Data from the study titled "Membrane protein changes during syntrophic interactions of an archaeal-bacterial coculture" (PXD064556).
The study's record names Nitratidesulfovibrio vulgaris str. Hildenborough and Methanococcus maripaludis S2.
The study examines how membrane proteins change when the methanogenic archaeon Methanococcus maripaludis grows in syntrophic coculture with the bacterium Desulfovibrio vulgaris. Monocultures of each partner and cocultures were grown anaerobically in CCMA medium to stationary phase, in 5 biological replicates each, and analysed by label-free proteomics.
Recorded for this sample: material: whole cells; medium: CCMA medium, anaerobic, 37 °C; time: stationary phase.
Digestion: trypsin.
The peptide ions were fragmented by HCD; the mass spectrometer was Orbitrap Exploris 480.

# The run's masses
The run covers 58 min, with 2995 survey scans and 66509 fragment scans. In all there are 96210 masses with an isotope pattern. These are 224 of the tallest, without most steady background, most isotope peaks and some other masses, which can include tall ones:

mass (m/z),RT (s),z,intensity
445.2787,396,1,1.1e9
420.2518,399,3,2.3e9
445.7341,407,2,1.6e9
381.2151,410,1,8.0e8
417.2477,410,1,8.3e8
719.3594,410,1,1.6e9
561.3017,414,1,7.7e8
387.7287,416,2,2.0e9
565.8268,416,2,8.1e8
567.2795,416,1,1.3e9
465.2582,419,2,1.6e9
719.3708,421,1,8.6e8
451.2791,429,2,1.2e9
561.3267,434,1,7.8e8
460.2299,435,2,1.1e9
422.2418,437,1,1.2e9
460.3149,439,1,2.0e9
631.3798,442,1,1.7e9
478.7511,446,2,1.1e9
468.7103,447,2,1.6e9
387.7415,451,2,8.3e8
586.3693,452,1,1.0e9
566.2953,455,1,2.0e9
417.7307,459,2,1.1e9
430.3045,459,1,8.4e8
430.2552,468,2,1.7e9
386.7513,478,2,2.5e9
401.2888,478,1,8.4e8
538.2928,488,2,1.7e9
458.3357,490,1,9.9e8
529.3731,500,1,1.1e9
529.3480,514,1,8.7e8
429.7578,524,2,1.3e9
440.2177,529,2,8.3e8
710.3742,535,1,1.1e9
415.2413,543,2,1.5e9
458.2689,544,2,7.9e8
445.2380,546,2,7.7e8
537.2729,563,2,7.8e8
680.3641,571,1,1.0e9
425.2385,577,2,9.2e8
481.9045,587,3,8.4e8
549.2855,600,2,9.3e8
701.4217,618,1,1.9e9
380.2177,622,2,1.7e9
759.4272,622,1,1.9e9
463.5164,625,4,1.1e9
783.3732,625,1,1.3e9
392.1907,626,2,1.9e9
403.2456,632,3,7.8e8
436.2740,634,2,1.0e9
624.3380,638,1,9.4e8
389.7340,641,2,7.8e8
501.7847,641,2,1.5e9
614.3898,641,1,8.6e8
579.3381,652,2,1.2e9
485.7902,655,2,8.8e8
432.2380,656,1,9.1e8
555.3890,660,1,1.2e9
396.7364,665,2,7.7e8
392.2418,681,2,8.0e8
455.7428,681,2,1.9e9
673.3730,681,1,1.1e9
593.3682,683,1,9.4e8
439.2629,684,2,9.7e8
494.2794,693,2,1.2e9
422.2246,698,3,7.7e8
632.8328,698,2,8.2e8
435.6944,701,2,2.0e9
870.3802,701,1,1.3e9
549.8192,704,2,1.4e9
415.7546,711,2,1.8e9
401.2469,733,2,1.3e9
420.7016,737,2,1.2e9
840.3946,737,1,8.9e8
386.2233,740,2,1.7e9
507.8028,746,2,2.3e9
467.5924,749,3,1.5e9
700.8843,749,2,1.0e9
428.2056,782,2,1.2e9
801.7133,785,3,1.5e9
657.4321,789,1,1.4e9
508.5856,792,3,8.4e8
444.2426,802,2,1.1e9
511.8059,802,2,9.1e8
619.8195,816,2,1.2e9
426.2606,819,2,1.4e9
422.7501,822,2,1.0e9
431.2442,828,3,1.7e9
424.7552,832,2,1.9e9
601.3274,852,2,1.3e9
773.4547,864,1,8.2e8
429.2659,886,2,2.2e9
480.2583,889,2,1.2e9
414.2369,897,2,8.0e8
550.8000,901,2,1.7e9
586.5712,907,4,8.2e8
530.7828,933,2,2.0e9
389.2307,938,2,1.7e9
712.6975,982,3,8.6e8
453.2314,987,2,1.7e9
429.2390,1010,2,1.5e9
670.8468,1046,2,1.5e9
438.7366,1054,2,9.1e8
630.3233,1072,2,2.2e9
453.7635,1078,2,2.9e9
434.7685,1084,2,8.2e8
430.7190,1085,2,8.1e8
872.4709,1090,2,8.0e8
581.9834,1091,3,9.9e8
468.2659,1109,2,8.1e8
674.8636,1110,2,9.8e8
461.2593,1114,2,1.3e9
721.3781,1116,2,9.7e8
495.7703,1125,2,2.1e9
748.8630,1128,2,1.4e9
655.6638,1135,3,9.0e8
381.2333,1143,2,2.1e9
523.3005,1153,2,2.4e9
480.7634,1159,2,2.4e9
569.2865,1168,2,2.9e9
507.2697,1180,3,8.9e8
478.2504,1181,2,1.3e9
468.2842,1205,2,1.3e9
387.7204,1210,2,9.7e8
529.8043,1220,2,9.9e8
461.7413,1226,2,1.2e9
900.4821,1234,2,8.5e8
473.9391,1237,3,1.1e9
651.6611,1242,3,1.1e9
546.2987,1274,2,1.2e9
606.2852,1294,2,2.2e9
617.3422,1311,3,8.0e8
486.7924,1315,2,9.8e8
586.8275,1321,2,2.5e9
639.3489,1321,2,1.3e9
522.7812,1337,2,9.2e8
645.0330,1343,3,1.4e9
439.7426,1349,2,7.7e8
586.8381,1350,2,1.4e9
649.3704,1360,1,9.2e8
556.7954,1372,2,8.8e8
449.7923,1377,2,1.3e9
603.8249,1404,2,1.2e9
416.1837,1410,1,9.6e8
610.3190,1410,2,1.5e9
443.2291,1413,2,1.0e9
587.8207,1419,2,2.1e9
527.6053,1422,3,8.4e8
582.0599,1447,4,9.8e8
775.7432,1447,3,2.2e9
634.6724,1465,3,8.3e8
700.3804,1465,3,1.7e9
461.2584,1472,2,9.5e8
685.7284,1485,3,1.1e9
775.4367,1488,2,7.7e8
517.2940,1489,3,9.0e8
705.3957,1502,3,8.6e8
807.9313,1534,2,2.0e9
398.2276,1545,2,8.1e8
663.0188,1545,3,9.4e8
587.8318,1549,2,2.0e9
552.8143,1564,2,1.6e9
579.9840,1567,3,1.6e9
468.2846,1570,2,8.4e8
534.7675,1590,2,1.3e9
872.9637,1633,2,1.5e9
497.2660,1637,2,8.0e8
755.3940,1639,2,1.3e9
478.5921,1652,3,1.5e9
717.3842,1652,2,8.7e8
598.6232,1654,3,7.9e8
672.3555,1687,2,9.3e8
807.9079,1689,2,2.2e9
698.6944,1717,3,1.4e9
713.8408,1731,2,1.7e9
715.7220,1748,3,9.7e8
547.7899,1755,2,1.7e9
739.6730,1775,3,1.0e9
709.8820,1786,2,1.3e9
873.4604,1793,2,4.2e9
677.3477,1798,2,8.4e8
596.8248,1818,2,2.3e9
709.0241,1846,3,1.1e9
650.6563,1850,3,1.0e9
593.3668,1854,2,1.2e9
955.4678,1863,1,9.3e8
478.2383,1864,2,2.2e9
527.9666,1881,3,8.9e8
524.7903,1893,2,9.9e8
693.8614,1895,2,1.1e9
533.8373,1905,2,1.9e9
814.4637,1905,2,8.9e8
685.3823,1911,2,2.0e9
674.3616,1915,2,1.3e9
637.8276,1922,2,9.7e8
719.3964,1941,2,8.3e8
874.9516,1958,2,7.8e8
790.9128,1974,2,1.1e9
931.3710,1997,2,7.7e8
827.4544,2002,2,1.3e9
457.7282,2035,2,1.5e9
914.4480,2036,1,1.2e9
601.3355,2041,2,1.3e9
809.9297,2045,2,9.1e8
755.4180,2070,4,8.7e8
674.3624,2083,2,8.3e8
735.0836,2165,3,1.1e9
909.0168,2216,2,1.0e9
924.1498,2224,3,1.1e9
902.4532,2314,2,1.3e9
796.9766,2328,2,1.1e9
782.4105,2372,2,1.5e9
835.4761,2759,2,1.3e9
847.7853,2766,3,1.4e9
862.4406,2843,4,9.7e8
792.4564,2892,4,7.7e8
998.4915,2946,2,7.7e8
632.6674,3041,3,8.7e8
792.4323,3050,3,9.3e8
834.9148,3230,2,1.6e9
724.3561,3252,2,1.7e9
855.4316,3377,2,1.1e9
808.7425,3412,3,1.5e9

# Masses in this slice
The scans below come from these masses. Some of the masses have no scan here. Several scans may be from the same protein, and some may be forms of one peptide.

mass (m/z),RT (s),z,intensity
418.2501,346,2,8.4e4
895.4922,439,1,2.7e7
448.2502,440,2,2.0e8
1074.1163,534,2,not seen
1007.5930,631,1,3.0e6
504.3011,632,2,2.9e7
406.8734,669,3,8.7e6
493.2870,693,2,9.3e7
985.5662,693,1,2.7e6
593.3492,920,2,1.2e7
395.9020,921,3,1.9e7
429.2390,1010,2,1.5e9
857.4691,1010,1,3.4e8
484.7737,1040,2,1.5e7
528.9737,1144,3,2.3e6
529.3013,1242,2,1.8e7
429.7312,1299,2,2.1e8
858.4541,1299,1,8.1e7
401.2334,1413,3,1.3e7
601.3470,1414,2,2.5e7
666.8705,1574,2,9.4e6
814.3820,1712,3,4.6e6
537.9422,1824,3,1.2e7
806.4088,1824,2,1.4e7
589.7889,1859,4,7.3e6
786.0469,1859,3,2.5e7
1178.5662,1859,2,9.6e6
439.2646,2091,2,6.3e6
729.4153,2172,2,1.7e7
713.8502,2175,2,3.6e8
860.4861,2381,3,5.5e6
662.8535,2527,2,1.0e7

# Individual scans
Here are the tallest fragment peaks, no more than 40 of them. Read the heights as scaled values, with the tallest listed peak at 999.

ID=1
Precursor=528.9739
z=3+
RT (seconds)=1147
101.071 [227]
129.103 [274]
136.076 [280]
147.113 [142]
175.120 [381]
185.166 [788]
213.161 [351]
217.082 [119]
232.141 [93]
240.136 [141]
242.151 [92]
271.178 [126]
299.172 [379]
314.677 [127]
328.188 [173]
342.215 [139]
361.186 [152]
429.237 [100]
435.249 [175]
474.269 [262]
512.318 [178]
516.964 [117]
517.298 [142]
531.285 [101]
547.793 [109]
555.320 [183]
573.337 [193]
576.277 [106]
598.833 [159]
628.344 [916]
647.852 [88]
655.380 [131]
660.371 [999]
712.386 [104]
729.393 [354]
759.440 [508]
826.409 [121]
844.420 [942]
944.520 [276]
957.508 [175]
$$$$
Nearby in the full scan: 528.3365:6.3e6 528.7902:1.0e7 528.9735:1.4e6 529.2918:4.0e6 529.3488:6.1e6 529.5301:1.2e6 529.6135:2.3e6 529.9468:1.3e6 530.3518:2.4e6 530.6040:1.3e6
Suggested sequence: unknown
Part of the spectrum fits: VLDTPGLADR/2 at m/z 528.79, with y1+ = 175.12, b2+ = 213.16, b3+ = 328.19, y3+ = 361.19, b4+ = 429.24, y4+ = 474.27, y5+ = 531.29, y6+ = 628.34, y7+ = 729.39, y8+ = 844.42

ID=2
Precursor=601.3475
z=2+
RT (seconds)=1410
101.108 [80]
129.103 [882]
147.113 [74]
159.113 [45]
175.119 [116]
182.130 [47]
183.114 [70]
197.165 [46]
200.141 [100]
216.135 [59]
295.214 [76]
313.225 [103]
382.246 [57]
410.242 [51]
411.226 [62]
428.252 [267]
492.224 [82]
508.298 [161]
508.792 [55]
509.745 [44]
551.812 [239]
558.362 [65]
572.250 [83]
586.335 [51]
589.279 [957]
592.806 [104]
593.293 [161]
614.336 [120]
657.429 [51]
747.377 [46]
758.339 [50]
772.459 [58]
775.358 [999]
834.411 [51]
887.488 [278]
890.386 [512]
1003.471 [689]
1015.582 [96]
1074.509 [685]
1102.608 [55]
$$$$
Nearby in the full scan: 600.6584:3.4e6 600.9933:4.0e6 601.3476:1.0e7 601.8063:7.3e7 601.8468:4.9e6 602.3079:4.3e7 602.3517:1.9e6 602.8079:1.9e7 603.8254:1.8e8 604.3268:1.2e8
Suggested sequence: VSKDDVLNALK (secure)
Protein: MIP18 family-like domain-containing protein (MMP1615, Q6LWU1, Methanococcus maripaludis)
Matched peaks: imm K = 101.11, y1-H2O+ = 129.10, y1+ = 147.11, a2+ = 159.11, y4-NH3+ = 428.25, y9++ = 508.30, y10++ = 551.81, y5+ = 558.36, y6+ = 657.43, y7+ = 772.46, y8+ = 887.49, y9+ = 1015.58, y10+ = 1102.61
Apparently also in the isolation window: KALDWPGMER/2 at m/z 601.80, with y1+ = 175.12, b2+ = 200.14, b3+ = 313.23, y4+ = 492.22, y5+ = 589.28, b5+ = 614.34, y6+ = 775.36, y7+ = 890.39, y8+ = 1003.47, y9+ = 1074.51

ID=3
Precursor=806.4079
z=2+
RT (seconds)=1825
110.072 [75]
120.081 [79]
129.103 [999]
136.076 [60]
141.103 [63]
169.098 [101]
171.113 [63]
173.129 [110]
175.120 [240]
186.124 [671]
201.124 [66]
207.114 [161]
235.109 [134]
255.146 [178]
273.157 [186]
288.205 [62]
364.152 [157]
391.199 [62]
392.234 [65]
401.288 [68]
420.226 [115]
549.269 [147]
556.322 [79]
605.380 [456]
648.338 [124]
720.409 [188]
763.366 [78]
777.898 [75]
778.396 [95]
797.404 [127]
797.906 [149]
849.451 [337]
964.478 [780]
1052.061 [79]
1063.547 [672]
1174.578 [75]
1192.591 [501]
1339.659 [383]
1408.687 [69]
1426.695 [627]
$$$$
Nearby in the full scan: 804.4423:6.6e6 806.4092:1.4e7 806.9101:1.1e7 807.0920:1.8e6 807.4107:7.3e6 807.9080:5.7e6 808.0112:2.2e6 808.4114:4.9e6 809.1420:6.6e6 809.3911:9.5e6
Suggested sequence: GKSFEVDEDGFLLR (secure)
Protein: Sulfite reductase, dissimilatory-type subunit gamma (dsvC, P45573, Nitratidesulfovibrio vulgaris)
Matched peaks: imm F = 120.08, b2-NH3+ = 169.10, y1+ = 175.12, b2+ = 186.12, internal SF-CO = 207.11, internal SF = 235.11, b3-H2O+ = 255.15, b3+ = 273.16, y2+ = 288.21, internal SFE = 364.15, a4+ = 392.23, y3+ = 401.29, b4+ = 420.23, b5+ = 549.27, y5+ = 605.38, b6+ = 648.34, y6+ = 720.41, b7+ = 763.37, y13++ = 777.90, y13++ isotope = 778.40, prec-H2O++ = 797.40, prec-H2O++ isotope = 797.91, y7+ = 849.45, y8+ = 964.48, y9+ = 1063.55, y10-H2O+ = 1174.58, y10+ = 1192.59, y11+ = 1339.66, y12-H2O+ = 1408.69, y12+ = 1426.70

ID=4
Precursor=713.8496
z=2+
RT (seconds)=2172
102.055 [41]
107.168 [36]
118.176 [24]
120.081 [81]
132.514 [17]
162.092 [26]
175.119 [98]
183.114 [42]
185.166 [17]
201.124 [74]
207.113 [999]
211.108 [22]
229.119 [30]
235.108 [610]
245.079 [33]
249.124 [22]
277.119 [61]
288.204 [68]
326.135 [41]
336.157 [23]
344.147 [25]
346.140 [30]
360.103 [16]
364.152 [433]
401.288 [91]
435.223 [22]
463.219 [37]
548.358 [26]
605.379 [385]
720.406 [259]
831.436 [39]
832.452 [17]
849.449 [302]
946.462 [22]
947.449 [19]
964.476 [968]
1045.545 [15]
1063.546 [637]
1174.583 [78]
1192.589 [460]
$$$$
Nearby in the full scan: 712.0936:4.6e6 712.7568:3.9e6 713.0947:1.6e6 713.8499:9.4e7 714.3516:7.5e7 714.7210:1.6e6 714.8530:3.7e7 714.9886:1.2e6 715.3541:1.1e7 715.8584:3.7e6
Against scan 3, the neutral mass is about 185.12 Da lighter. Shared peaks include that scan's y2+, y3+, y5+, y6+, y7+, y8+, y9+ and y10+. Shifted by that mass: that scan's b4+ to 235.11 (b2+ here), b5+ to 364.15 (b3+ here), b6+ to 463.22 (b4+ here).
Suggested sequence: SFEVDEDGFLLR (secure)
Protein: Sulfite reductase, dissimilatory-type subunit gamma (dsvC, P45573, Nitratidesulfovibrio vulgaris)
Matched peaks: imm E = 102.06, imm F = 120.08, y1+ = 175.12, internal EV-CO = 201.12, a2+ = 207.11, internal EV-H2O = 211.11, internal EV = 229.12, b2+ = 235.11, internal DE = 245.08, internal FE-CO = 249.12, internal FE = 277.12, y2+ = 288.20, internal EVD-H2O = 326.14, a3+ = 336.16, internal EVD = 344.15, b3-H2O+ = 346.14, internal DED = 360.10, b3+ = 364.15, y3+ = 401.29, a4+ = 435.22, b4+ = 463.22, y4+ = 548.36, y5+ = 605.38, y6+ = 720.41, y7-H2O+ = 831.44, y7+ = 849.45, y8-H2O+ = 946.46, y8-NH3+ = 947.45, y8+ = 964.48, y9+ = 1063.55, y10-H2O+ = 1174.58, y10+ = 1192.59

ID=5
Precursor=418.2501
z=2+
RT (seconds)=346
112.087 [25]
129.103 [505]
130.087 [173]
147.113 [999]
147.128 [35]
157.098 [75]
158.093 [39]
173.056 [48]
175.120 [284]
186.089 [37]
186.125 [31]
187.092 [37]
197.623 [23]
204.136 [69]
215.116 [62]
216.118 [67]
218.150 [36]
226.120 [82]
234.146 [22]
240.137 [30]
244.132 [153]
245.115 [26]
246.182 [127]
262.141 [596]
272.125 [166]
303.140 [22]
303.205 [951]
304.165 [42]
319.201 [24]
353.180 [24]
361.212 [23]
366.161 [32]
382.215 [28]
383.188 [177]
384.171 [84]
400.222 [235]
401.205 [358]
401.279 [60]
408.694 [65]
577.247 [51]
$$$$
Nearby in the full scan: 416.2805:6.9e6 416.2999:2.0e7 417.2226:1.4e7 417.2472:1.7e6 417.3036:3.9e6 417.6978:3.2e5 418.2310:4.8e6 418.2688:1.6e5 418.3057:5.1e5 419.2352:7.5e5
Suggested sequence: none found

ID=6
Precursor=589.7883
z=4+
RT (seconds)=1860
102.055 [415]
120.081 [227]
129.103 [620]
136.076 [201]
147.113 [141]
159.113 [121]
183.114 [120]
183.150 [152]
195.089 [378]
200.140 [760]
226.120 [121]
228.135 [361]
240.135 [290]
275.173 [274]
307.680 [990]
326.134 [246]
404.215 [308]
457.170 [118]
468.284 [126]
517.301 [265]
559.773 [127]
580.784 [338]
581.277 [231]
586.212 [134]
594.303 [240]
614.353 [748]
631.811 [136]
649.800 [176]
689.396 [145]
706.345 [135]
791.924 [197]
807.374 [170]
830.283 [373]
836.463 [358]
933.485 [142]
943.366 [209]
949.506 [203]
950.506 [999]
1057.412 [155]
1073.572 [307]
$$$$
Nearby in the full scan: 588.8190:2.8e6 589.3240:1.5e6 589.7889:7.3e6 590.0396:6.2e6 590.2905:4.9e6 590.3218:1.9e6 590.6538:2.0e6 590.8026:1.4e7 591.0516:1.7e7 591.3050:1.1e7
Suggested sequence: GHMMEEDINKILSDEPIEKQ (secure)
Protein: MIP18 family-like domain-containing protein (MMP1615, Q6LWU1, Methanococcus maripaludis)
Matched peaks: imm E = 102.06, b2+ = 195.09, y2+ = 275.17, y5++ = 307.68, b3+ = 326.13, y3+ = 404.22, b4+ = 457.17, internal PIEK = 468.28, y4+ = 517.30, b5+ = 586.21, y5+ = 614.35, b11++ = 649.80, b12++ = 706.35, b14++ = 807.37, b7+ = 830.28, b8+ = 943.37, b9+ = 1057.41

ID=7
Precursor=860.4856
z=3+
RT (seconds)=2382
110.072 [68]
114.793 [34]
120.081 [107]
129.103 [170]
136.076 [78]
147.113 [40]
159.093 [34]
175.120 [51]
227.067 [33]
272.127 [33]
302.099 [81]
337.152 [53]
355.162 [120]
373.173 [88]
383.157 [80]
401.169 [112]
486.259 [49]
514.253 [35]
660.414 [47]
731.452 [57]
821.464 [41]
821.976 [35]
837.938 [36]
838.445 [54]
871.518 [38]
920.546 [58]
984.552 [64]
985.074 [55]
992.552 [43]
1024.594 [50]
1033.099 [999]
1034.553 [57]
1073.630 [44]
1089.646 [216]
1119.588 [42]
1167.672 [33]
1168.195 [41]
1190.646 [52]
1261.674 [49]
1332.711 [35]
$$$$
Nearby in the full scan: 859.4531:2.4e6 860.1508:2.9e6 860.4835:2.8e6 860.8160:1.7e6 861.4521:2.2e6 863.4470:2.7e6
Suggested sequence: no peptide assigned

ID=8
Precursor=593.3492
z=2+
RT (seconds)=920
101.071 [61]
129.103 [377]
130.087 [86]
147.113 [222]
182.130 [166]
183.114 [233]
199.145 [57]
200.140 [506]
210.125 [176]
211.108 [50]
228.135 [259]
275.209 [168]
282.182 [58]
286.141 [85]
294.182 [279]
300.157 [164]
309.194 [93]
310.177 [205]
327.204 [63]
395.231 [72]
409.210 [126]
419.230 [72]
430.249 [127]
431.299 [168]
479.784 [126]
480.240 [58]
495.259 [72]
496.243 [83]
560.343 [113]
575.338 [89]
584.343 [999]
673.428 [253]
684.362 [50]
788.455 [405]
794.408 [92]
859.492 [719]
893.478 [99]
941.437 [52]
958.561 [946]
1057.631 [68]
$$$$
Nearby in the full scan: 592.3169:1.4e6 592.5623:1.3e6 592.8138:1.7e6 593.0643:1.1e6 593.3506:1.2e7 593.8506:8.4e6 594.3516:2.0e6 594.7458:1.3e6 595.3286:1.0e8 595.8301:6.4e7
Suggested sequence: QVVADLEGVKK (secure)
Protein: MIP18 family-like domain-containing protein (MMP1615, Q6LWU1, Methanococcus maripaludis)
Matched peaks: a1+ = 101.07, y1-H2O+ = 129.10, y1-NH3+ = 130.09, y1+ = 147.11, internal VV = 199.15, a2+ = 200.14, b2-H2O+ = 210.13, b2-NH3+ = 211.11, b2+ = 228.14, y2+ = 275.21, internal VAD = 286.14, internal ADL = 300.16, b3-H2O+ = 309.19, b3-NH3+ = 310.18, b3+ = 327.20, y8++ = 430.25, y4+ = 431.30, y9++ = 479.78, b5-H2O+ = 495.26, b5-NH3+ = 496.24, y5+ = 560.34, prec-H2O++ = 584.34, y6+ = 673.43, y7+ = 788.46, b8-H2O+ = 794.41, y8+ = 859.49, b9-H2O+ = 893.48, y9+ = 958.56, y10+ = 1057.63

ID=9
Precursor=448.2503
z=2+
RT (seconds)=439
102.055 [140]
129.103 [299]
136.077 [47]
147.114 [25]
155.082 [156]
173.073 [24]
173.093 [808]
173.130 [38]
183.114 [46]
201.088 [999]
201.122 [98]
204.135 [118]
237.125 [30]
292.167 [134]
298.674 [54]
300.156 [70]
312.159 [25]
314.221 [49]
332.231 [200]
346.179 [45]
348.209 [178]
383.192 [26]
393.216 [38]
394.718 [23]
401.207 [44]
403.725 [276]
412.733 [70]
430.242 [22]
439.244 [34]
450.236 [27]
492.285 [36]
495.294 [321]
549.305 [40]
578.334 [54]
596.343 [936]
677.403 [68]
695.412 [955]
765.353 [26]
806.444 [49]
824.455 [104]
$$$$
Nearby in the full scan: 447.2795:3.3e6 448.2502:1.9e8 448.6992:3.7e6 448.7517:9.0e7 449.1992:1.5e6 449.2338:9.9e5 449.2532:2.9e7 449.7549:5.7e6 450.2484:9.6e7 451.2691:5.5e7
Suggested sequence: AEVTYKGK (secure)
Protein: Sulfite reductase, dissimilatory-type subunit gamma (dsvC, P45573, Nitratidesulfovibrio vulgaris)
Matched peaks: imm E = 102.06, y1-H2O+ = 129.10, imm Y = 136.08, y1+ = 147.11, a2+ = 173.09, internal VT-CO = 173.13, internal VT-H2O = 183.11, b2+ = 201.09, internal VT = 201.12, y2+ = 204.14, internal YK = 292.17, y5++ = 298.67, b3+ = 300.16, y3-H2O+ = 314.22, y3+ = 332.23, y6++ = 348.21, b4-H2O+ = 383.19, internal TYK = 393.22, b4+ = 401.21, y7-H2O++ = 403.73, y7++ = 412.73, prec-H2O++ = 439.24, internal TYKG = 450.24, internal VTYK = 492.29, y4+ = 495.29, y5-H2O+ = 578.33, y5+ = 596.34, y6-H2O+ = 677.40, y6+ = 695.41, y7-H2O+ = 806.44, y7+ = 824.46

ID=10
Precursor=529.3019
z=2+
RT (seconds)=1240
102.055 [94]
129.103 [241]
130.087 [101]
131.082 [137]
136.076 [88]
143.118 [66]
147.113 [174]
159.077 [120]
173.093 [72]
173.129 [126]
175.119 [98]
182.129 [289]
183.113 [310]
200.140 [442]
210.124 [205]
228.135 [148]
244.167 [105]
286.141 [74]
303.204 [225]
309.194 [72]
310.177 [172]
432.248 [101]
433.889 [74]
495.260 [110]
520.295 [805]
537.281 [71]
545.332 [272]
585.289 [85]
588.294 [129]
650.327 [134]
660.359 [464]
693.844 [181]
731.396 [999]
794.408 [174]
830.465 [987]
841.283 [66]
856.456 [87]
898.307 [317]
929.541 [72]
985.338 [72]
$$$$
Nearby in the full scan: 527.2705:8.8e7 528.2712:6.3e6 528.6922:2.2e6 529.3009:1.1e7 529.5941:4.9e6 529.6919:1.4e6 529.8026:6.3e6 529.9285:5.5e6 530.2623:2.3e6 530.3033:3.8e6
Against scan 8, this peptide measures about 128.09 Da lighter. Recurring here: that scan's b2+ and y1+. Shifted by that mass: scan 8's y4+ to 303.20 (y3+ here), y5+ to 432.25 (y4+ here), y6+ to 545.33 (y5+ here), y7+ to 660.36 (y6+ here), y8+ to 731.40 (y7+ here).
Suggested sequence: QVVADLEGVK (secure)
Protein: MIP18 family-like domain-containing protein (MMP1615, Q6LWU1, Methanococcus maripaludis)
Matched peaks: imm E = 102.06, y1-H2O+ = 129.10, y1-NH3+ = 130.09, y1+ = 147.11, a2+ = 200.14, b2-H2O+ = 210.12, b2+ = 228.14, internal VAD = 286.14, y3+ = 303.20, b3-H2O+ = 309.19, b3-NH3+ = 310.18, y4+ = 432.25, b5-H2O+ = 495.26, prec-H2O++ = 520.30, y5+ = 545.33, y6+ = 660.36, y7+ = 731.40, b8-H2O+ = 794.41, y8+ = 830.47, y9+ = 929.54

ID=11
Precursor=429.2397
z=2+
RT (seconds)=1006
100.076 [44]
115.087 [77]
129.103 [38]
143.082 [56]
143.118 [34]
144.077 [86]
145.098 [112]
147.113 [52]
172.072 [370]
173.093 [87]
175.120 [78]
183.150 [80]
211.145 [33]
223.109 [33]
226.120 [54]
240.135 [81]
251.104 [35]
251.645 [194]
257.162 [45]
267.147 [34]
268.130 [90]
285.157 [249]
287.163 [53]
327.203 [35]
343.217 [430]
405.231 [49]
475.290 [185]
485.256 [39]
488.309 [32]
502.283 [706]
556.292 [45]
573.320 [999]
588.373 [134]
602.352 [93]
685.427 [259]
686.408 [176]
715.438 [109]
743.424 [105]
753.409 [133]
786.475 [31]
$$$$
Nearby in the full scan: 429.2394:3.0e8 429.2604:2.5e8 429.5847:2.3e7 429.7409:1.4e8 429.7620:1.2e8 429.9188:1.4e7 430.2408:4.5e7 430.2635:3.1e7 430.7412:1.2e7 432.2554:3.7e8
Suggested sequence: NGIAPMVR (secure)
Protein: Sulfite reductase, dissimilatory-type subunit gamma (dsvC, P45573, Nitratidesulfovibrio vulgaris)
Matched peaks: a2+ = 144.08, b2+ = 172.07, y1+ = 175.12, y4++ = 251.65, a3+ = 257.16, b3-H2O+ = 267.15, b3-NH3+ = 268.13, b3+ = 285.16, y5++ = 287.16, y3+ = 405.23, y4-NH3+ = 485.26, y4+ = 502.28, y5-NH3+ = 556.29, y5+ = 573.32, y6+ = 686.41, y7+ = 743.42
Apparently also in the isolation window: ATPLGSIAK/2 at m/z 429.26, with y1+ = 147.11, b2+ = 173.09, y5+ = 475.29, y6+ = 588.37, y7+ = 685.43, y8+ = 786.48

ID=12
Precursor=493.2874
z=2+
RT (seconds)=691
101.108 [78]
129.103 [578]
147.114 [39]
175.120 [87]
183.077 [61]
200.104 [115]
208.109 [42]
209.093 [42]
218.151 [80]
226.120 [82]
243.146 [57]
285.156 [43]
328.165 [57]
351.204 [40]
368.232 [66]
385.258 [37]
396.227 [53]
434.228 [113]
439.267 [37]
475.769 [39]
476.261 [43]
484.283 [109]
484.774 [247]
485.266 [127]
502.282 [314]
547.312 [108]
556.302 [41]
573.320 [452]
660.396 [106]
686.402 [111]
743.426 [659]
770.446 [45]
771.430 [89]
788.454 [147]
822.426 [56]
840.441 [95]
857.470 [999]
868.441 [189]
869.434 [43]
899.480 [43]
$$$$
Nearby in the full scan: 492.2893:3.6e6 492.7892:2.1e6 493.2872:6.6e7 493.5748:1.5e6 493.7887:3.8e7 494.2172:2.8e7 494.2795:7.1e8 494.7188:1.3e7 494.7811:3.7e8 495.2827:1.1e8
Relative to scan 11, this peptide measures about 128.10 Da heavier. Shared peaks include that scan's y1+, y4+, y5+, y6+ and y7+.
Suggested sequence: KNGIAPMVR (secure)
Protein: Sulfite reductase, dissimilatory-type subunit gamma (dsvC, P45573, Nitratidesulfovibrio vulgaris)
Matched peaks: a1+ = 101.11, y1+ = 175.12, b2-NH3+ = 226.12, b2+ = 243.15, internal NGI = 285.16, b4-NH3+ = 396.23, prec-NH3++ = 484.77, y4+ = 502.28, y5+ = 573.32, y6+ = 686.40, y7+ = 743.43, y8-NH3+ = 840.44, y8+ = 857.47
Apparently also in the isolation window: AQQIITDAK/2 at m/z 494.28, with y1+ = 147.11, b2+ = 200.10, y2+ = 218.15, b3+ = 328.17, y4+ = 434.23, y5+ = 547.31, y6+ = 660.40, y7+ = 788.45

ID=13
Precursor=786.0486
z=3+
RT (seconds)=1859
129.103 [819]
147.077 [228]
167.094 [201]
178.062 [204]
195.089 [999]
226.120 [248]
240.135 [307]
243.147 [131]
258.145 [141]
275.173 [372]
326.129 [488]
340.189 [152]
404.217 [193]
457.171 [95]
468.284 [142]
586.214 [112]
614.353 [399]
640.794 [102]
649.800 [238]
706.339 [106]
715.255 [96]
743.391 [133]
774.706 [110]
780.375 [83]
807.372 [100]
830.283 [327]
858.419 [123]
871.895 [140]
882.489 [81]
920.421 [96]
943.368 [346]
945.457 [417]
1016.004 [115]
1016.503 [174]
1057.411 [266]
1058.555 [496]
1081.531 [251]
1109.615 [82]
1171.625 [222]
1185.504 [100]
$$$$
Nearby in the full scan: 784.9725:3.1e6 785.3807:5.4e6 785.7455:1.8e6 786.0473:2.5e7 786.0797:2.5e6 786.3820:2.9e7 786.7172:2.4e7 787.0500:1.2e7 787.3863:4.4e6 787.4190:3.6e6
The same neutral mass as scan 6, in a different charge state and at about the same time. Recurring here: that scan's b8+, b9+, b11++, b12++, b14++, y2+, y3+ and y5+.
Suggested sequence: GHMMEEDINKILSDEPIEKQ (secure)
Protein: MIP18 family-like domain-containing protein (MMP1615, Q6LWU1, Methanococcus maripaludis)
Matched peaks: y1+ = 147.08, a2+ = 167.09, b2+ = 195.09, internal NK = 243.15, y2-NH3+ = 258.15, y2+ = 275.17, b3+ = 326.13, internal EPI = 340.19, y3+ = 404.22, b4+ = 457.17, internal PIEK = 468.28, b5+ = 586.21, y5+ = 614.35, b11-H2O++ = 640.79, b11++ = 649.80, b12++ = 706.34, b6+ = 715.26, y6+ = 743.39, prec-NH3+++ = 780.38, b14++ = 807.37, b7+ = 830.28, y7+ = 858.42, b15++ = 871.90, b16++ = 920.42, b8+ = 943.37, y8+ = 945.46, y17++ = 1016.00, y17++ isotope = 1016.50, b9+ = 1057.41, y18++ = 1081.53, y10+ = 1171.63, b10+ = 1185.50

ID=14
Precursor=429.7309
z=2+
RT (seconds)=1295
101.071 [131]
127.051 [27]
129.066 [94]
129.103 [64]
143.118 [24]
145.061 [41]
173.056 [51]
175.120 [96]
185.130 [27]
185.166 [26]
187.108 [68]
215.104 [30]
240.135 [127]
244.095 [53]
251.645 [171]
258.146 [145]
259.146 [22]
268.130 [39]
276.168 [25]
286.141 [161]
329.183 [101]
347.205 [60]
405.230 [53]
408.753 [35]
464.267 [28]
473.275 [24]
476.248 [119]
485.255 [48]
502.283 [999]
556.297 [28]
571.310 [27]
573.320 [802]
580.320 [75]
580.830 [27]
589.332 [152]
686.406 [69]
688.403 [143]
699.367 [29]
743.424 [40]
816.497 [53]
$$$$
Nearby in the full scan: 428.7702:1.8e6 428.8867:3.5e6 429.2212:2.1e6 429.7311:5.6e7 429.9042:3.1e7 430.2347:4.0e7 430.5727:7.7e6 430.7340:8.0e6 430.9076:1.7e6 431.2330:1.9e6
Relative to scan 11, the neutral mass is about 0.98 Da heavier. The peaks in common include that scan's y1+, y3+, y4+, y4++, y5+, y6+ and y7+. Moved by the same mass: scan 11's b2+ to 173.06, b3+ to 286.14.
Suggested sequence: N[+0.9840]GIAPMVR (secure)
Protein: Sulfite reductase, dissimilatory-type subunit gamma (dsvC, P45573, Nitratidesulfovibrio vulgaris)
Matched peaks: a2+ = 145.06, b2+ = 173.06, y1+ = 175.12, internal IA = 185.13, y4++ = 251.65, a3+ = 258.15, b3-H2O+ = 268.13, b3+ = 286.14, y3+ = 405.23, y4-NH3+ = 485.26, y4+ = 502.28, y5-NH3+ = 556.30, y5+ = 573.32, y6+ = 686.41, y7+ = 743.42

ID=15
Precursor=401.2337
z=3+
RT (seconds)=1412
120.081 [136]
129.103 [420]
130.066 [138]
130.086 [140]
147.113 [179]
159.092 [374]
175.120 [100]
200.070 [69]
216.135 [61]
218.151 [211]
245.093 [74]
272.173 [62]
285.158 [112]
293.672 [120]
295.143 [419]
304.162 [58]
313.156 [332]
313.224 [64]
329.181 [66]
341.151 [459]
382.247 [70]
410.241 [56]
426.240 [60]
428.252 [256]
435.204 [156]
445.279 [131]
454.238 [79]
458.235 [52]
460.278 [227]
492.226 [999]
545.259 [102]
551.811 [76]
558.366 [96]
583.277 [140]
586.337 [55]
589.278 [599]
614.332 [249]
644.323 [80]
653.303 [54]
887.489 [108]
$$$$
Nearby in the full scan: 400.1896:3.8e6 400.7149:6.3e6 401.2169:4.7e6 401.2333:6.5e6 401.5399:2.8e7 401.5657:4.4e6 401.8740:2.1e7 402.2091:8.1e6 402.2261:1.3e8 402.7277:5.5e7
Same neutral mass as scan 2, at another charge and at about the same time. Shared peaks include that scan's y1+, y5+, y8+ and y10++.
Suggested sequence: VSKDDVLNALK (secure)
Protein: MIP18 family-like domain-containing protein (MMP1615, Q6LWU1, Methanococcus maripaludis)
Matched peaks: y1-H2O+ = 129.10, y1-NH3+ = 130.09, y1+ = 147.11, y4-NH3+ = 428.25, y4+ = 445.28, b5+ = 545.26, y10++ = 551.81, y5+ = 558.37, b6+ = 644.32, y8+ = 887.49
Apparently also in the isolation window: KALDWPGMER/3 at m/z 401.54, with y1+ = 175.12, y2+ = 304.16, b3+ = 313.22, y3+ = 435.20, y4+ = 492.23, y5+ = 589.28, b5+ = 614.33

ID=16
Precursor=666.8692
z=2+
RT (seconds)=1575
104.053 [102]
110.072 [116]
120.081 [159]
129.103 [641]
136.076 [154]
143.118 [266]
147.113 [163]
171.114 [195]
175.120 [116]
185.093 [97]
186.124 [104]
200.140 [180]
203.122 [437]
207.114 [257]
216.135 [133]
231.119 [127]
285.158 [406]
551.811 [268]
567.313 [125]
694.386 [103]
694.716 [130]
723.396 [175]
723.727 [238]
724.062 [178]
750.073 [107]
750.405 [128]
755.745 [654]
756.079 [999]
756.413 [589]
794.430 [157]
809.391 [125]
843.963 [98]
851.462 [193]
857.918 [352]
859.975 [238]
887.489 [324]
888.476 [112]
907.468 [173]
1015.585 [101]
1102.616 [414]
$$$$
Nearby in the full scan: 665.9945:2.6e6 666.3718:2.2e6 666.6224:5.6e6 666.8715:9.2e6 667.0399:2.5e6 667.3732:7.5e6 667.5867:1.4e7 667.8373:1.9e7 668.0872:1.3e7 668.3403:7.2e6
Relative to scan 2, this peptide measures about 131.04 Da heavier. Shared peaks include scan 2's y1+, y8+, y9+, y10+ and y10++.
Suggested sequence: MVSKDDVLNALK (probable)
Protein: MIP18 family-like domain-containing protein (MMP1615, Q6LWU1, Methanococcus maripaludis)
Matched peaks: imm M = 104.05, y1-H2O+ = 129.10, y1+ = 147.11, a2+ = 203.12, b2+ = 231.12, y10++ = 551.81, y8+ = 887.49, y9+ = 1015.59, y10+ = 1102.62

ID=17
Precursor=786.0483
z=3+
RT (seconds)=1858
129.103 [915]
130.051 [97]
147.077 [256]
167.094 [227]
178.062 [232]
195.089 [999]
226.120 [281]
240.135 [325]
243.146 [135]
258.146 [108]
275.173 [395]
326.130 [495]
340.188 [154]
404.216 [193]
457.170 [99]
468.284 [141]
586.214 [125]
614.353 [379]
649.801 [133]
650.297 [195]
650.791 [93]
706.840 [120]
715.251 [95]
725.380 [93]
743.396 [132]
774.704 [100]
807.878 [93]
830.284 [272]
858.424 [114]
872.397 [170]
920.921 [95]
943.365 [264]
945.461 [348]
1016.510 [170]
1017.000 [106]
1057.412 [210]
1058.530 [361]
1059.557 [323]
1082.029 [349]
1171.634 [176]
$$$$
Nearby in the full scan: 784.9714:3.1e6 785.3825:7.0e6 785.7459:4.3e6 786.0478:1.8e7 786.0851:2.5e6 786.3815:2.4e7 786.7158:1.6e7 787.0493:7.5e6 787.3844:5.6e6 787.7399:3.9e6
The same precursor as scan 13 and at about the same time. The peaks in common include scan 13's y1+, y2+, y3+, y5+, y6+, y7+, y8+ and y10+.
Suggested sequence: GHMMEEDINKILSDEPIEKQ (secure)
Protein: MIP18 family-like domain-containing protein (MMP1615, Q6LWU1, Methanococcus maripaludis)
Matched peaks: y1-NH3+ = 130.05, y1+ = 147.08, a2+ = 167.09, b2+ = 195.09, internal NK = 243.15, y2-NH3+ = 258.15, y2+ = 275.17, b3+ = 326.13, internal EPI = 340.19, y3+ = 404.22, b4+ = 457.17, internal PIEK = 468.28, b5+ = 586.21, y5+ = 614.35, b11++ = 649.80, b11++ isotope = 650.30, b6+ = 715.25, y6-H2O+ = 725.38, y6+ = 743.40, b7+ = 830.28, y7+ = 858.42, b8+ = 943.37, y8+ = 945.46, b9+ = 1057.41, y10+ = 1171.63

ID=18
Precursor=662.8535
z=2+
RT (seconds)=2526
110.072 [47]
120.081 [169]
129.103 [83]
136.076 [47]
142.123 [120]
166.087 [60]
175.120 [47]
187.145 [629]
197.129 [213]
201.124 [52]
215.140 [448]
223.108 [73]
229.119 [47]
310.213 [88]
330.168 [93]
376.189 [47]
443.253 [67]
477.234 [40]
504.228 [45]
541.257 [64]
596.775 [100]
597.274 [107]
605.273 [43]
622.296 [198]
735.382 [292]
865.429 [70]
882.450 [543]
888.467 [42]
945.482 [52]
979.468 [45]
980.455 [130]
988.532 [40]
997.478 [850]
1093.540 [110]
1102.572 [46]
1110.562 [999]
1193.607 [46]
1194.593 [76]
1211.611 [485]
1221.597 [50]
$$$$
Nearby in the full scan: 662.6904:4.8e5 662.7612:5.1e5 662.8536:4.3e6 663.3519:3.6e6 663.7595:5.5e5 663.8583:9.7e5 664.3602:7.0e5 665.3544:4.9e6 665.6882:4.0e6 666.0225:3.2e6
Suggested sequence: ITLDFLRENGF (secure)
Protein: Riboflavin synthase (ribE, Q72CT3, Nitratidesulfovibrio vulgaris)
Matched peaks: imm F = 120.08, y1+ = 166.09, a2+ = 187.15, b2-H2O+ = 197.13, internal LD-CO = 201.12, b2+ = 215.14, y2+ = 223.11, internal LD = 229.12, b3-H2O+ = 310.21, internal TLD = 330.17, internal LDF = 376.19, b4+ = 443.25, internal TLDF = 477.23, y5-NH3+ = 605.27, y5+ = 622.30, y6+ = 735.38, y7-NH3+ = 865.43, y7+ = 882.45, y8-H2O+ = 979.47, y8-NH3+ = 980.46, y8+ = 997.48, y9-NH3+ = 1093.54, y9+ = 1110.56, y10-H2O+ = 1193.61, y10-NH3+ = 1194.59, y10+ = 1211.61

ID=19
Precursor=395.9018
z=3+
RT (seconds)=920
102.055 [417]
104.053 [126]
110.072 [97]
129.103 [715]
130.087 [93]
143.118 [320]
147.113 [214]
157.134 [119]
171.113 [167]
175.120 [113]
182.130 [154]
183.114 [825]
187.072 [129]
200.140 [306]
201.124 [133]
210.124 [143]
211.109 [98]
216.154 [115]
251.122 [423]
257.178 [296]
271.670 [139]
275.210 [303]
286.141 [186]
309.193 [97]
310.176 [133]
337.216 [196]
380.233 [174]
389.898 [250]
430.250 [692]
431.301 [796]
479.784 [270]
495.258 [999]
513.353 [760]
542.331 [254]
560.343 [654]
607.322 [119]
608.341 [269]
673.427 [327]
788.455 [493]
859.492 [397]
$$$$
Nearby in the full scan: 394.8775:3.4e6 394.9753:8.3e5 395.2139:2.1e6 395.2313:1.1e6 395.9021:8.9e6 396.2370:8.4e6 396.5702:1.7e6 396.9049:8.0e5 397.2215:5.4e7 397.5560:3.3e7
Same neutral mass as scan 8, at another charge and at about the same time. The peaks in common include scan 8's y2+, y4+, y5+, y6+, y7+, y8+, y8++ and y9++.
Suggested sequence: QVVADLEGVKK (secure)
Protein: MIP18 family-like domain-containing protein (MMP1615, Q6LWU1, Methanococcus maripaludis)
Matched peaks: imm E = 102.06, y1-H2O+ = 129.10, y1-NH3+ = 130.09, internal VA-CO = 143.12, y1+ = 147.11, internal VA = 171.11, internal AD = 187.07, a2+ = 200.14, b2-H2O+ = 210.12, b2-NH3+ = 211.11, y4++ = 216.15, y5-H2O++ = 271.67, y2+ = 275.21, internal VAD = 286.14, b3-H2O+ = 309.19, b3-NH3+ = 310.18, y6++ = 337.22, b4-H2O+ = 380.23, prec-H2O+++ = 389.90, y8++ = 430.25, y4+ = 431.30, y9++ = 479.78, b5-H2O+ = 495.26, y5-H2O+ = 542.33, y5+ = 560.34, b6-H2O+ = 608.34, y6+ = 673.43, y7+ = 788.46, y8+ = 859.49

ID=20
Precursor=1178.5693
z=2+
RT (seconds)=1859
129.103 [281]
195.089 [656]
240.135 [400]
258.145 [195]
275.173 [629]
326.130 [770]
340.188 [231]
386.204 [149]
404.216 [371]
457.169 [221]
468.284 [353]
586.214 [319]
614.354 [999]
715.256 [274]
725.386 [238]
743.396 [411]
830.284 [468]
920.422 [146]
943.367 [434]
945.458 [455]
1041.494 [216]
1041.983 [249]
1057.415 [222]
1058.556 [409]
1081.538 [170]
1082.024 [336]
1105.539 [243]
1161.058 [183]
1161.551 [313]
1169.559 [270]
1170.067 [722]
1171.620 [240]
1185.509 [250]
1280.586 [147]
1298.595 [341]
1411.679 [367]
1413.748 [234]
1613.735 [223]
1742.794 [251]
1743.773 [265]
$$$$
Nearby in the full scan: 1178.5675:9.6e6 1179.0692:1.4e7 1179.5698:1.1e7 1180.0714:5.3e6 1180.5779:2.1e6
The same neutral mass as scan 6, at another charge and at about the same time. Recurring here: that scan's b4+, b5+, b7+, b8+, b9+, y2+, y3+ and y5+.
Suggested sequence: GHMMEEDINKILSDEPIEKQ (secure)
Protein: MIP18 family-like domain-containing protein (MMP1615, Q6LWU1, Methanococcus maripaludis)
Matched peaks: b2+ = 195.09, y2-NH3+ = 258.15, y2+ = 275.17, b3+ = 326.13, internal EPI = 340.19, y3-H2O+ = 386.20, y3+ = 404.22, b4+ = 457.17, internal PIEK = 468.28, b5+ = 586.21, y5+ = 614.35, b6+ = 715.26, y6-H2O+ = 725.39, y6+ = 743.40, b7+ = 830.28, b16++ = 920.42, b8+ = 943.37, y8+ = 945.46, b18++ = 1041.49, b9+ = 1057.42, b19++ = 1105.54, prec-H2O++ = 1169.56, prec-H2O++ isotope = 1170.07, y10+ = 1171.62, b10+ = 1185.51, b11-H2O+ = 1280.59, b11+ = 1298.60, b12+ = 1411.68, b14+ = 1613.74, b15+ = 1742.79

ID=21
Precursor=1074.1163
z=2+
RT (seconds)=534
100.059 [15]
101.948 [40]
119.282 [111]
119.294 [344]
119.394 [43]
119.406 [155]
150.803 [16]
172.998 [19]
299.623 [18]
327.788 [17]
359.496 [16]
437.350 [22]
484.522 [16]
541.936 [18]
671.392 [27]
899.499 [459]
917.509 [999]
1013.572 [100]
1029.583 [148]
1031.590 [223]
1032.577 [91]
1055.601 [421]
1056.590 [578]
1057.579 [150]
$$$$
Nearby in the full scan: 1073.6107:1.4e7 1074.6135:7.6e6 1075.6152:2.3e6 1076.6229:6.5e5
Suggested sequence: unknown

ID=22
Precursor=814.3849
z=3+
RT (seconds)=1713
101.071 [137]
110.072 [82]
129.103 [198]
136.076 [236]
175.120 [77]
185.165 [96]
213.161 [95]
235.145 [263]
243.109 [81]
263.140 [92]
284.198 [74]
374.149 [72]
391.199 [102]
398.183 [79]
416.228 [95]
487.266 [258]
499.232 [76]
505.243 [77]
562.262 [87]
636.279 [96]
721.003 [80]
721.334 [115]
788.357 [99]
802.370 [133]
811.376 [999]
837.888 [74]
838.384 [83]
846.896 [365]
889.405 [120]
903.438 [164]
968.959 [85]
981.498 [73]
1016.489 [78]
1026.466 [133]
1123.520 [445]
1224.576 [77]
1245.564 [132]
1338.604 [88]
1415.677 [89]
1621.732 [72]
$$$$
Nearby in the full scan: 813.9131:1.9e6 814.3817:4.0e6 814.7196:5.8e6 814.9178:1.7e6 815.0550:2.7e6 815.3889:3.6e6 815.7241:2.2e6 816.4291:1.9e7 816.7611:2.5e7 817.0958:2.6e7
Suggested sequence: YVQNMLAPWNTPHTGEDAPSGR (secure)
Protein: Riboflavin synthase (ribE, Q72CT3, Nitratidesulfovibrio vulgaris)
Matched peaks: imm Q = 101.07, imm H = 110.07, imm Y = 136.08, y1+ = 175.12, a2+ = 235.15, internal QN = 243.11, b2+ = 263.14, internal QNM = 374.15, b3+ = 391.20, internal PWN = 398.18, y4+ = 416.23, y5+ = 487.27, internal PWNT = 499.23, b4+ = 505.24, y11++ = 562.26, b5+ = 636.28, y8+ = 788.36, y15-H2O++ = 802.37, y15++ = 811.38, y16-H2O++ = 837.89, y16-NH3++ = 838.38, y16++ = 846.90, y9+ = 889.41, y17++ = 903.44, y18++ = 968.96, y10+ = 1026.47, y11+ = 1123.52, y12+ = 1224.58, y13+ = 1338.60, b12+ = 1415.68, y15+ = 1621.73

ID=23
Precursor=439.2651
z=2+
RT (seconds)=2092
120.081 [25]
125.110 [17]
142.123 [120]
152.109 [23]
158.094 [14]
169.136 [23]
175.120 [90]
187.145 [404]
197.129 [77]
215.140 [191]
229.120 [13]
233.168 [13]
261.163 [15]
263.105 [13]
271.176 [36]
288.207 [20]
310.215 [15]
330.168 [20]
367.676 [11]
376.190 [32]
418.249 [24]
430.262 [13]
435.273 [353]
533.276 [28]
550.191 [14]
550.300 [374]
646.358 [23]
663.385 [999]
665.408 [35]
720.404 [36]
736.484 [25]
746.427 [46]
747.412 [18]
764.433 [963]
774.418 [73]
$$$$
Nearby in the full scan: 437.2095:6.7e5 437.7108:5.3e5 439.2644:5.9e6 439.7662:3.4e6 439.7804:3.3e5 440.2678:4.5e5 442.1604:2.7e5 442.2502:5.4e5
Relative to scan 18, the neutral mass is about 447.18 Da lighter. Shared peaks include scan 18's b2+. Shifted by that mass: scan 18's y5+ to 175.12 (y1+ here), y6+ to 288.21 (y2+ here), y7+ to 435.27 (y3+ here), y8+ to 550.30 (y4+ here), y9+ to 663.39 (y5+ here).
Suggested sequence: ITLDFLR (secure)
Protein: Riboflavin synthase (ribE, Q72CT3, Nitratidesulfovibrio vulgaris)
Matched peaks: imm F = 120.08, y1-NH3+ = 158.09, y1+ = 175.12, a2+ = 187.15, b2-H2O+ = 197.13, b2+ = 215.14, internal LD = 229.12, internal FL-CO = 233.17, internal FL = 261.16, internal DF = 263.11, y2-NH3+ = 271.18, y2+ = 288.21, b3-H2O+ = 310.22, internal TLD = 330.17, internal LDF = 376.19, y3-NH3+ = 418.25, prec-H2O++ = 430.26, y3+ = 435.27, y4-NH3+ = 533.28, y4+ = 550.30, y5-NH3+ = 646.36, y5+ = 663.39, y6-H2O+ = 746.43, y6-NH3+ = 747.41, y6+ = 764.43

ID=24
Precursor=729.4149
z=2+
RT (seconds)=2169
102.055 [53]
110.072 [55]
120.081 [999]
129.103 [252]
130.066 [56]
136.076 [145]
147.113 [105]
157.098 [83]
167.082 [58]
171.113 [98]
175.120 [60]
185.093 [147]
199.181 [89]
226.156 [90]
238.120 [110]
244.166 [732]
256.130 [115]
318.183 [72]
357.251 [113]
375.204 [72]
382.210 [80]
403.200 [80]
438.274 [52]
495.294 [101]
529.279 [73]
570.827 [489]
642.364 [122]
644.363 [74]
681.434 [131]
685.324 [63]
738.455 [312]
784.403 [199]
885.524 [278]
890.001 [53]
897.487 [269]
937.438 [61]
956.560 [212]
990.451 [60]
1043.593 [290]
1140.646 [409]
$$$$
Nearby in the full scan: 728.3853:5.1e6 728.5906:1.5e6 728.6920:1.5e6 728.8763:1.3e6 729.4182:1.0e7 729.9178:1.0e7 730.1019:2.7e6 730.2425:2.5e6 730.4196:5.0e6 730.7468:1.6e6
Suggested sequence: LGFPSAFGPQVIPK (secure)
Protein: Riboflavin synthase (ribE, Q72CT3, Nitratidesulfovibrio vulgaris)
Matched peaks: imm F = 120.08, y1-H2O+ = 129.10, y1+ = 147.11, internal PS-CO = 157.10, internal PS-H2O = 167.08, b2+ = 171.11, internal PS = 185.09, y2-H2O+ = 226.16, internal PSA-H2O = 238.12, y2+ = 244.17, internal PSA = 256.13, b3+ = 318.18, y3+ = 357.25, internal GPQV = 382.21, internal FPSA = 403.20, internal PQVI = 438.27, y11++ = 570.83, y12++ = 644.36, y6+ = 681.43, y7+ = 738.46, y8+ = 885.52, y9+ = 956.56, y10+ = 1043.59, y11+ = 1140.65

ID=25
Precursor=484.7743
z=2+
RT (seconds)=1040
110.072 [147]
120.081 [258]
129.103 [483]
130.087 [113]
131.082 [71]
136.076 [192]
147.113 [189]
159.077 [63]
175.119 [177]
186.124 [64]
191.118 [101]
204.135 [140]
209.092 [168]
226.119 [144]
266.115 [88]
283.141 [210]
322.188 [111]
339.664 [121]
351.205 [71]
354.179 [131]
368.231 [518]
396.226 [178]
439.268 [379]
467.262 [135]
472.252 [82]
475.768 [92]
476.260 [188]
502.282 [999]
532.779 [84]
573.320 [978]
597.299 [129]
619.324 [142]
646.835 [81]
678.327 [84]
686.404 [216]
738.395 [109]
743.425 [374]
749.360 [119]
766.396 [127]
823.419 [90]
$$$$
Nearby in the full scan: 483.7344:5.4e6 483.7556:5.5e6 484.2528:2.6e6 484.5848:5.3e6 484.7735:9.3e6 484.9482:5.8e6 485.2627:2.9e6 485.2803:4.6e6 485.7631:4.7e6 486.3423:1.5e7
Compared with scan 12, the neutral mass is about 17.03 Da lighter. Recurring here: scan 12's y1+, y4+, y5+, y6+ and y7+. Moved by the same mass: that scan's b2+ to 226.12.
Suggested sequence: KN[-17.0265]GIAPMVR (favoured)
Protein: Sulfite reductase, dissimilatory-type subunit gamma (dsvC, P45573, Nitratidesulfovibrio vulgaris), if the peptide is right
Matched peaks: y1+ = 175.12, b2-NH3+ = 209.09, b2+ = 226.12, b3-NH3+ = 266.12, b3+ = 283.14, a4+ = 368.23, b4+ = 396.23, a5+ = 439.27, b5+ = 467.26, prec-H2O++ = 475.77, prec-NH3++ = 476.26, y4+ = 502.28, y5+ = 573.32, b7-NH3+ = 678.33, y6+ = 686.40, y7+ = 743.43, y8-NH3+ = 823.42

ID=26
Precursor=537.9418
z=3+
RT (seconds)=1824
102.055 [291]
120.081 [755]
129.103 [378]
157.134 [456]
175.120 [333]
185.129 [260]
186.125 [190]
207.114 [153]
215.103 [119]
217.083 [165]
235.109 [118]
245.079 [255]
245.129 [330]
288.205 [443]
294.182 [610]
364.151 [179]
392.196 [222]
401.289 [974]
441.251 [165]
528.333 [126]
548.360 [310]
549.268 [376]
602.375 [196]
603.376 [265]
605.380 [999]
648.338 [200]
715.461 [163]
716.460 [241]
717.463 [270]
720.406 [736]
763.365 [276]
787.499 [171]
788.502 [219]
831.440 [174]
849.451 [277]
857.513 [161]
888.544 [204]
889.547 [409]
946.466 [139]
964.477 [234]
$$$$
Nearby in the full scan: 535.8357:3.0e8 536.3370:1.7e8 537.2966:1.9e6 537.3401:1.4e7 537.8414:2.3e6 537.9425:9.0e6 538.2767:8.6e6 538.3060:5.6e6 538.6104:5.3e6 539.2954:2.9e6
The same neutral mass as scan 3, in a different charge state and at about the same time. Recurring here: scan 3's b7+, y1+, y2+, y3+, y5+, y6+, y7+ and y8+.
Suggested sequence: GKSFEVDEDGFLLR (secure)
Protein: Sulfite reductase, dissimilatory-type subunit gamma (dsvC, P45573, Nitratidesulfovibrio vulgaris)
Matched peaks: imm E = 102.06, imm F = 120.08, y1+ = 175.12, b2+ = 186.13, internal SF-CO = 207.11, internal VD = 215.10, internal DE-CO = 217.08, internal SF = 235.11, internal DE = 245.08, y2+ = 288.21, internal SFE = 364.15, y3+ = 401.29, y4+ = 548.36, b5+ = 549.27, y5+ = 605.38, b6+ = 648.34, y6+ = 720.41, b7+ = 763.37, y7-H2O+ = 831.44, y7+ = 849.45, y8-H2O+ = 946.47, y8+ = 964.48

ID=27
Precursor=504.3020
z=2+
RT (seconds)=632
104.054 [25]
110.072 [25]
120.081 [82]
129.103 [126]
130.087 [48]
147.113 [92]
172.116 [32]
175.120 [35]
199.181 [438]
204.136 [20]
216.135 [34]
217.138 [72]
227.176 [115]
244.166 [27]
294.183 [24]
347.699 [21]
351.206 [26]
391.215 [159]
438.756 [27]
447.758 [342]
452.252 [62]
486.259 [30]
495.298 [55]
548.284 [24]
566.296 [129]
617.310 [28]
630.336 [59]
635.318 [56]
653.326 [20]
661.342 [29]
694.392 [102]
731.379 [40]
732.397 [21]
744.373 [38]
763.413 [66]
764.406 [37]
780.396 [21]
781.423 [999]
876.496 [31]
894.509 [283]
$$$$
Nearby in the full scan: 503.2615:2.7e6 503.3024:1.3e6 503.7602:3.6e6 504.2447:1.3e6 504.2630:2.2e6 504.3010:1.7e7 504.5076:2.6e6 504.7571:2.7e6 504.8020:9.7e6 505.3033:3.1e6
Suggested sequence: ILSKNTGFK (secure)
Protein: Sulfite reductase, dissimilatory-type subunit gamma (dsvC, P45573, Nitratidesulfovibrio vulgaris)
Matched peaks: imm F = 120.08, y1-H2O+ = 129.10, y1-NH3+ = 130.09, y1+ = 147.11, a2+ = 199.18, internal SK = 216.14, b2+ = 227.18, y2+ = 294.18, y6++ = 347.70, y3+ = 351.21, y7++ = 391.22, y8-H2O++ = 438.76, y8++ = 447.76, y4+ = 452.25, prec-H2O++ = 495.30, y5-H2O+ = 548.28, y5+ = 566.30, y6+ = 694.39, y7-H2O+ = 763.41, y7+ = 781.42, y8-H2O+ = 876.50, y8+ = 894.51

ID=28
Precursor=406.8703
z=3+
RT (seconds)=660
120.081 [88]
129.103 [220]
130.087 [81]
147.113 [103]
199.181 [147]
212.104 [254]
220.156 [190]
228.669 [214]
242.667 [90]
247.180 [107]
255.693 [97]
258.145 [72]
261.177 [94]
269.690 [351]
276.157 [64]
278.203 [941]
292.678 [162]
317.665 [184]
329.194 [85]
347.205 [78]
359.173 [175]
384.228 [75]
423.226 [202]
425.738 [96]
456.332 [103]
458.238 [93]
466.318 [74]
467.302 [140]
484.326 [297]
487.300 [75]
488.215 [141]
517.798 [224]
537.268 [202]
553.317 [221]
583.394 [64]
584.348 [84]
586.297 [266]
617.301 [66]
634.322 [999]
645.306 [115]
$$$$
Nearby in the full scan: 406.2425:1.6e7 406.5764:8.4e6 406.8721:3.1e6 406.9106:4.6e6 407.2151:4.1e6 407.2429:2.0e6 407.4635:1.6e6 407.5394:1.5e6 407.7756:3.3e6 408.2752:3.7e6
Suggested sequence: no peptide assigned
Part of the spectrum fits: KKQVVPNFEK/3 at m/z 406.24, with y1+ = 147.11, y2+ = 276.16, y3+ = 423.23, b4+ = 484.33, y4+ = 537.27, b5+ = 583.39, y5+ = 634.32

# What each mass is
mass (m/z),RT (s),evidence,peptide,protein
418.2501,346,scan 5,no label,-
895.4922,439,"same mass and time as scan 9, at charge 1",AEVTYKGK,dsvC
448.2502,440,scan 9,AEVTYKGK,dsvC
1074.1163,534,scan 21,no label,-
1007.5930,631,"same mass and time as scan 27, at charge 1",ILSKNTGFK,dsvC
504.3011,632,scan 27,ILSKNTGFK,dsvC
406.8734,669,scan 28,no label,-
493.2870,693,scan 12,KNGIAPMVR,dsvC
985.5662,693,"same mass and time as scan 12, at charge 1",KNGIAPMVR,dsvC
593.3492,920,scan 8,QVVADLEGVKK,MIP18 family-like domain-containing protein (Q6LWU1)
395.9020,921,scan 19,QVVADLEGVKK,MIP18 family-like domain-containing protein (Q6LWU1)
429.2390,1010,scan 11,NGIAPMVR,dsvC
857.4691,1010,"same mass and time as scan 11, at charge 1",NGIAPMVR,dsvC
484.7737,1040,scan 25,KN[-17.0265]GIAPMVR (uncertain),"dsvC, if the peptide is right"
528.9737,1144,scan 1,no label,-
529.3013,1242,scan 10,QVVADLEGVK,MIP18 family-like domain-containing protein (Q6LWU1)
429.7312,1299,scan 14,N[+0.9840]GIAPMVR,dsvC
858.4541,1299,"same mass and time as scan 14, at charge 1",N[+0.9840]GIAPMVR,dsvC
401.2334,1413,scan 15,VSKDDVLNALK,MIP18 family-like domain-containing protein (Q6LWU1)
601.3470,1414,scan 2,VSKDDVLNALK,MIP18 family-like domain-containing protein (Q6LWU1)
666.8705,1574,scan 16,MVSKDDVLNALK,MIP18 family-like domain-containing protein (Q6LWU1)
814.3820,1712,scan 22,YVQNMLAPWNTPHTGEDAPSGR,ribE
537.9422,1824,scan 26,GKSFEVDEDGFLLR,dsvC
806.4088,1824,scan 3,GKSFEVDEDGFLLR,dsvC
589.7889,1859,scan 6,GHMMEEDINKILSDEPIEKQ,MIP18 family-like domain-containing protein (Q6LWU1)
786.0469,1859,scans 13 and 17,GHMMEEDINKILSDEPIEKQ,MIP18 family-like domain-containing protein (Q6LWU1)
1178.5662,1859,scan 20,GHMMEEDINKILSDEPIEKQ,MIP18 family-like domain-containing protein (Q6LWU1)
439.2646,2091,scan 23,ITLDFLR,ribE
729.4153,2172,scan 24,LGFPSAFGPQVIPK,ribE
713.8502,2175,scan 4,SFEVDEDGFLLR,dsvC
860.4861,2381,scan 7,no label,-
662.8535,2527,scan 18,ITLDFLRENGF,ribE

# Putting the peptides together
- Scans 2, 6, 8, 10, 13, 15, 16, 17, 19 and 20: 5 peptides of MIP18 family-like domain-containing protein (MMP1615, Q6LWU1, Methanococcus maripaludis). These scans cover residues 1-12, 63-73 and 80-99 of its 99 residues.
- Scans 3, 4, 9, 11, 12, 14, 26 and 27: 6 peptides of Sulfite reductase, dissimilatory-type subunit gamma (dsvC, P45573, Nitratidesulfovibrio vulgaris). These scans cover residues 2-21 and 59-76 of its 105 residues. Scan 25 may belong here too.
- Scans 18, 22, 23 and 24: 4 peptides of Riboflavin synthase (ribE, Q72CT3, Nitratidesulfovibrio vulgaris). These scans cover residues 122-135 and 188-220 of its 220 residues.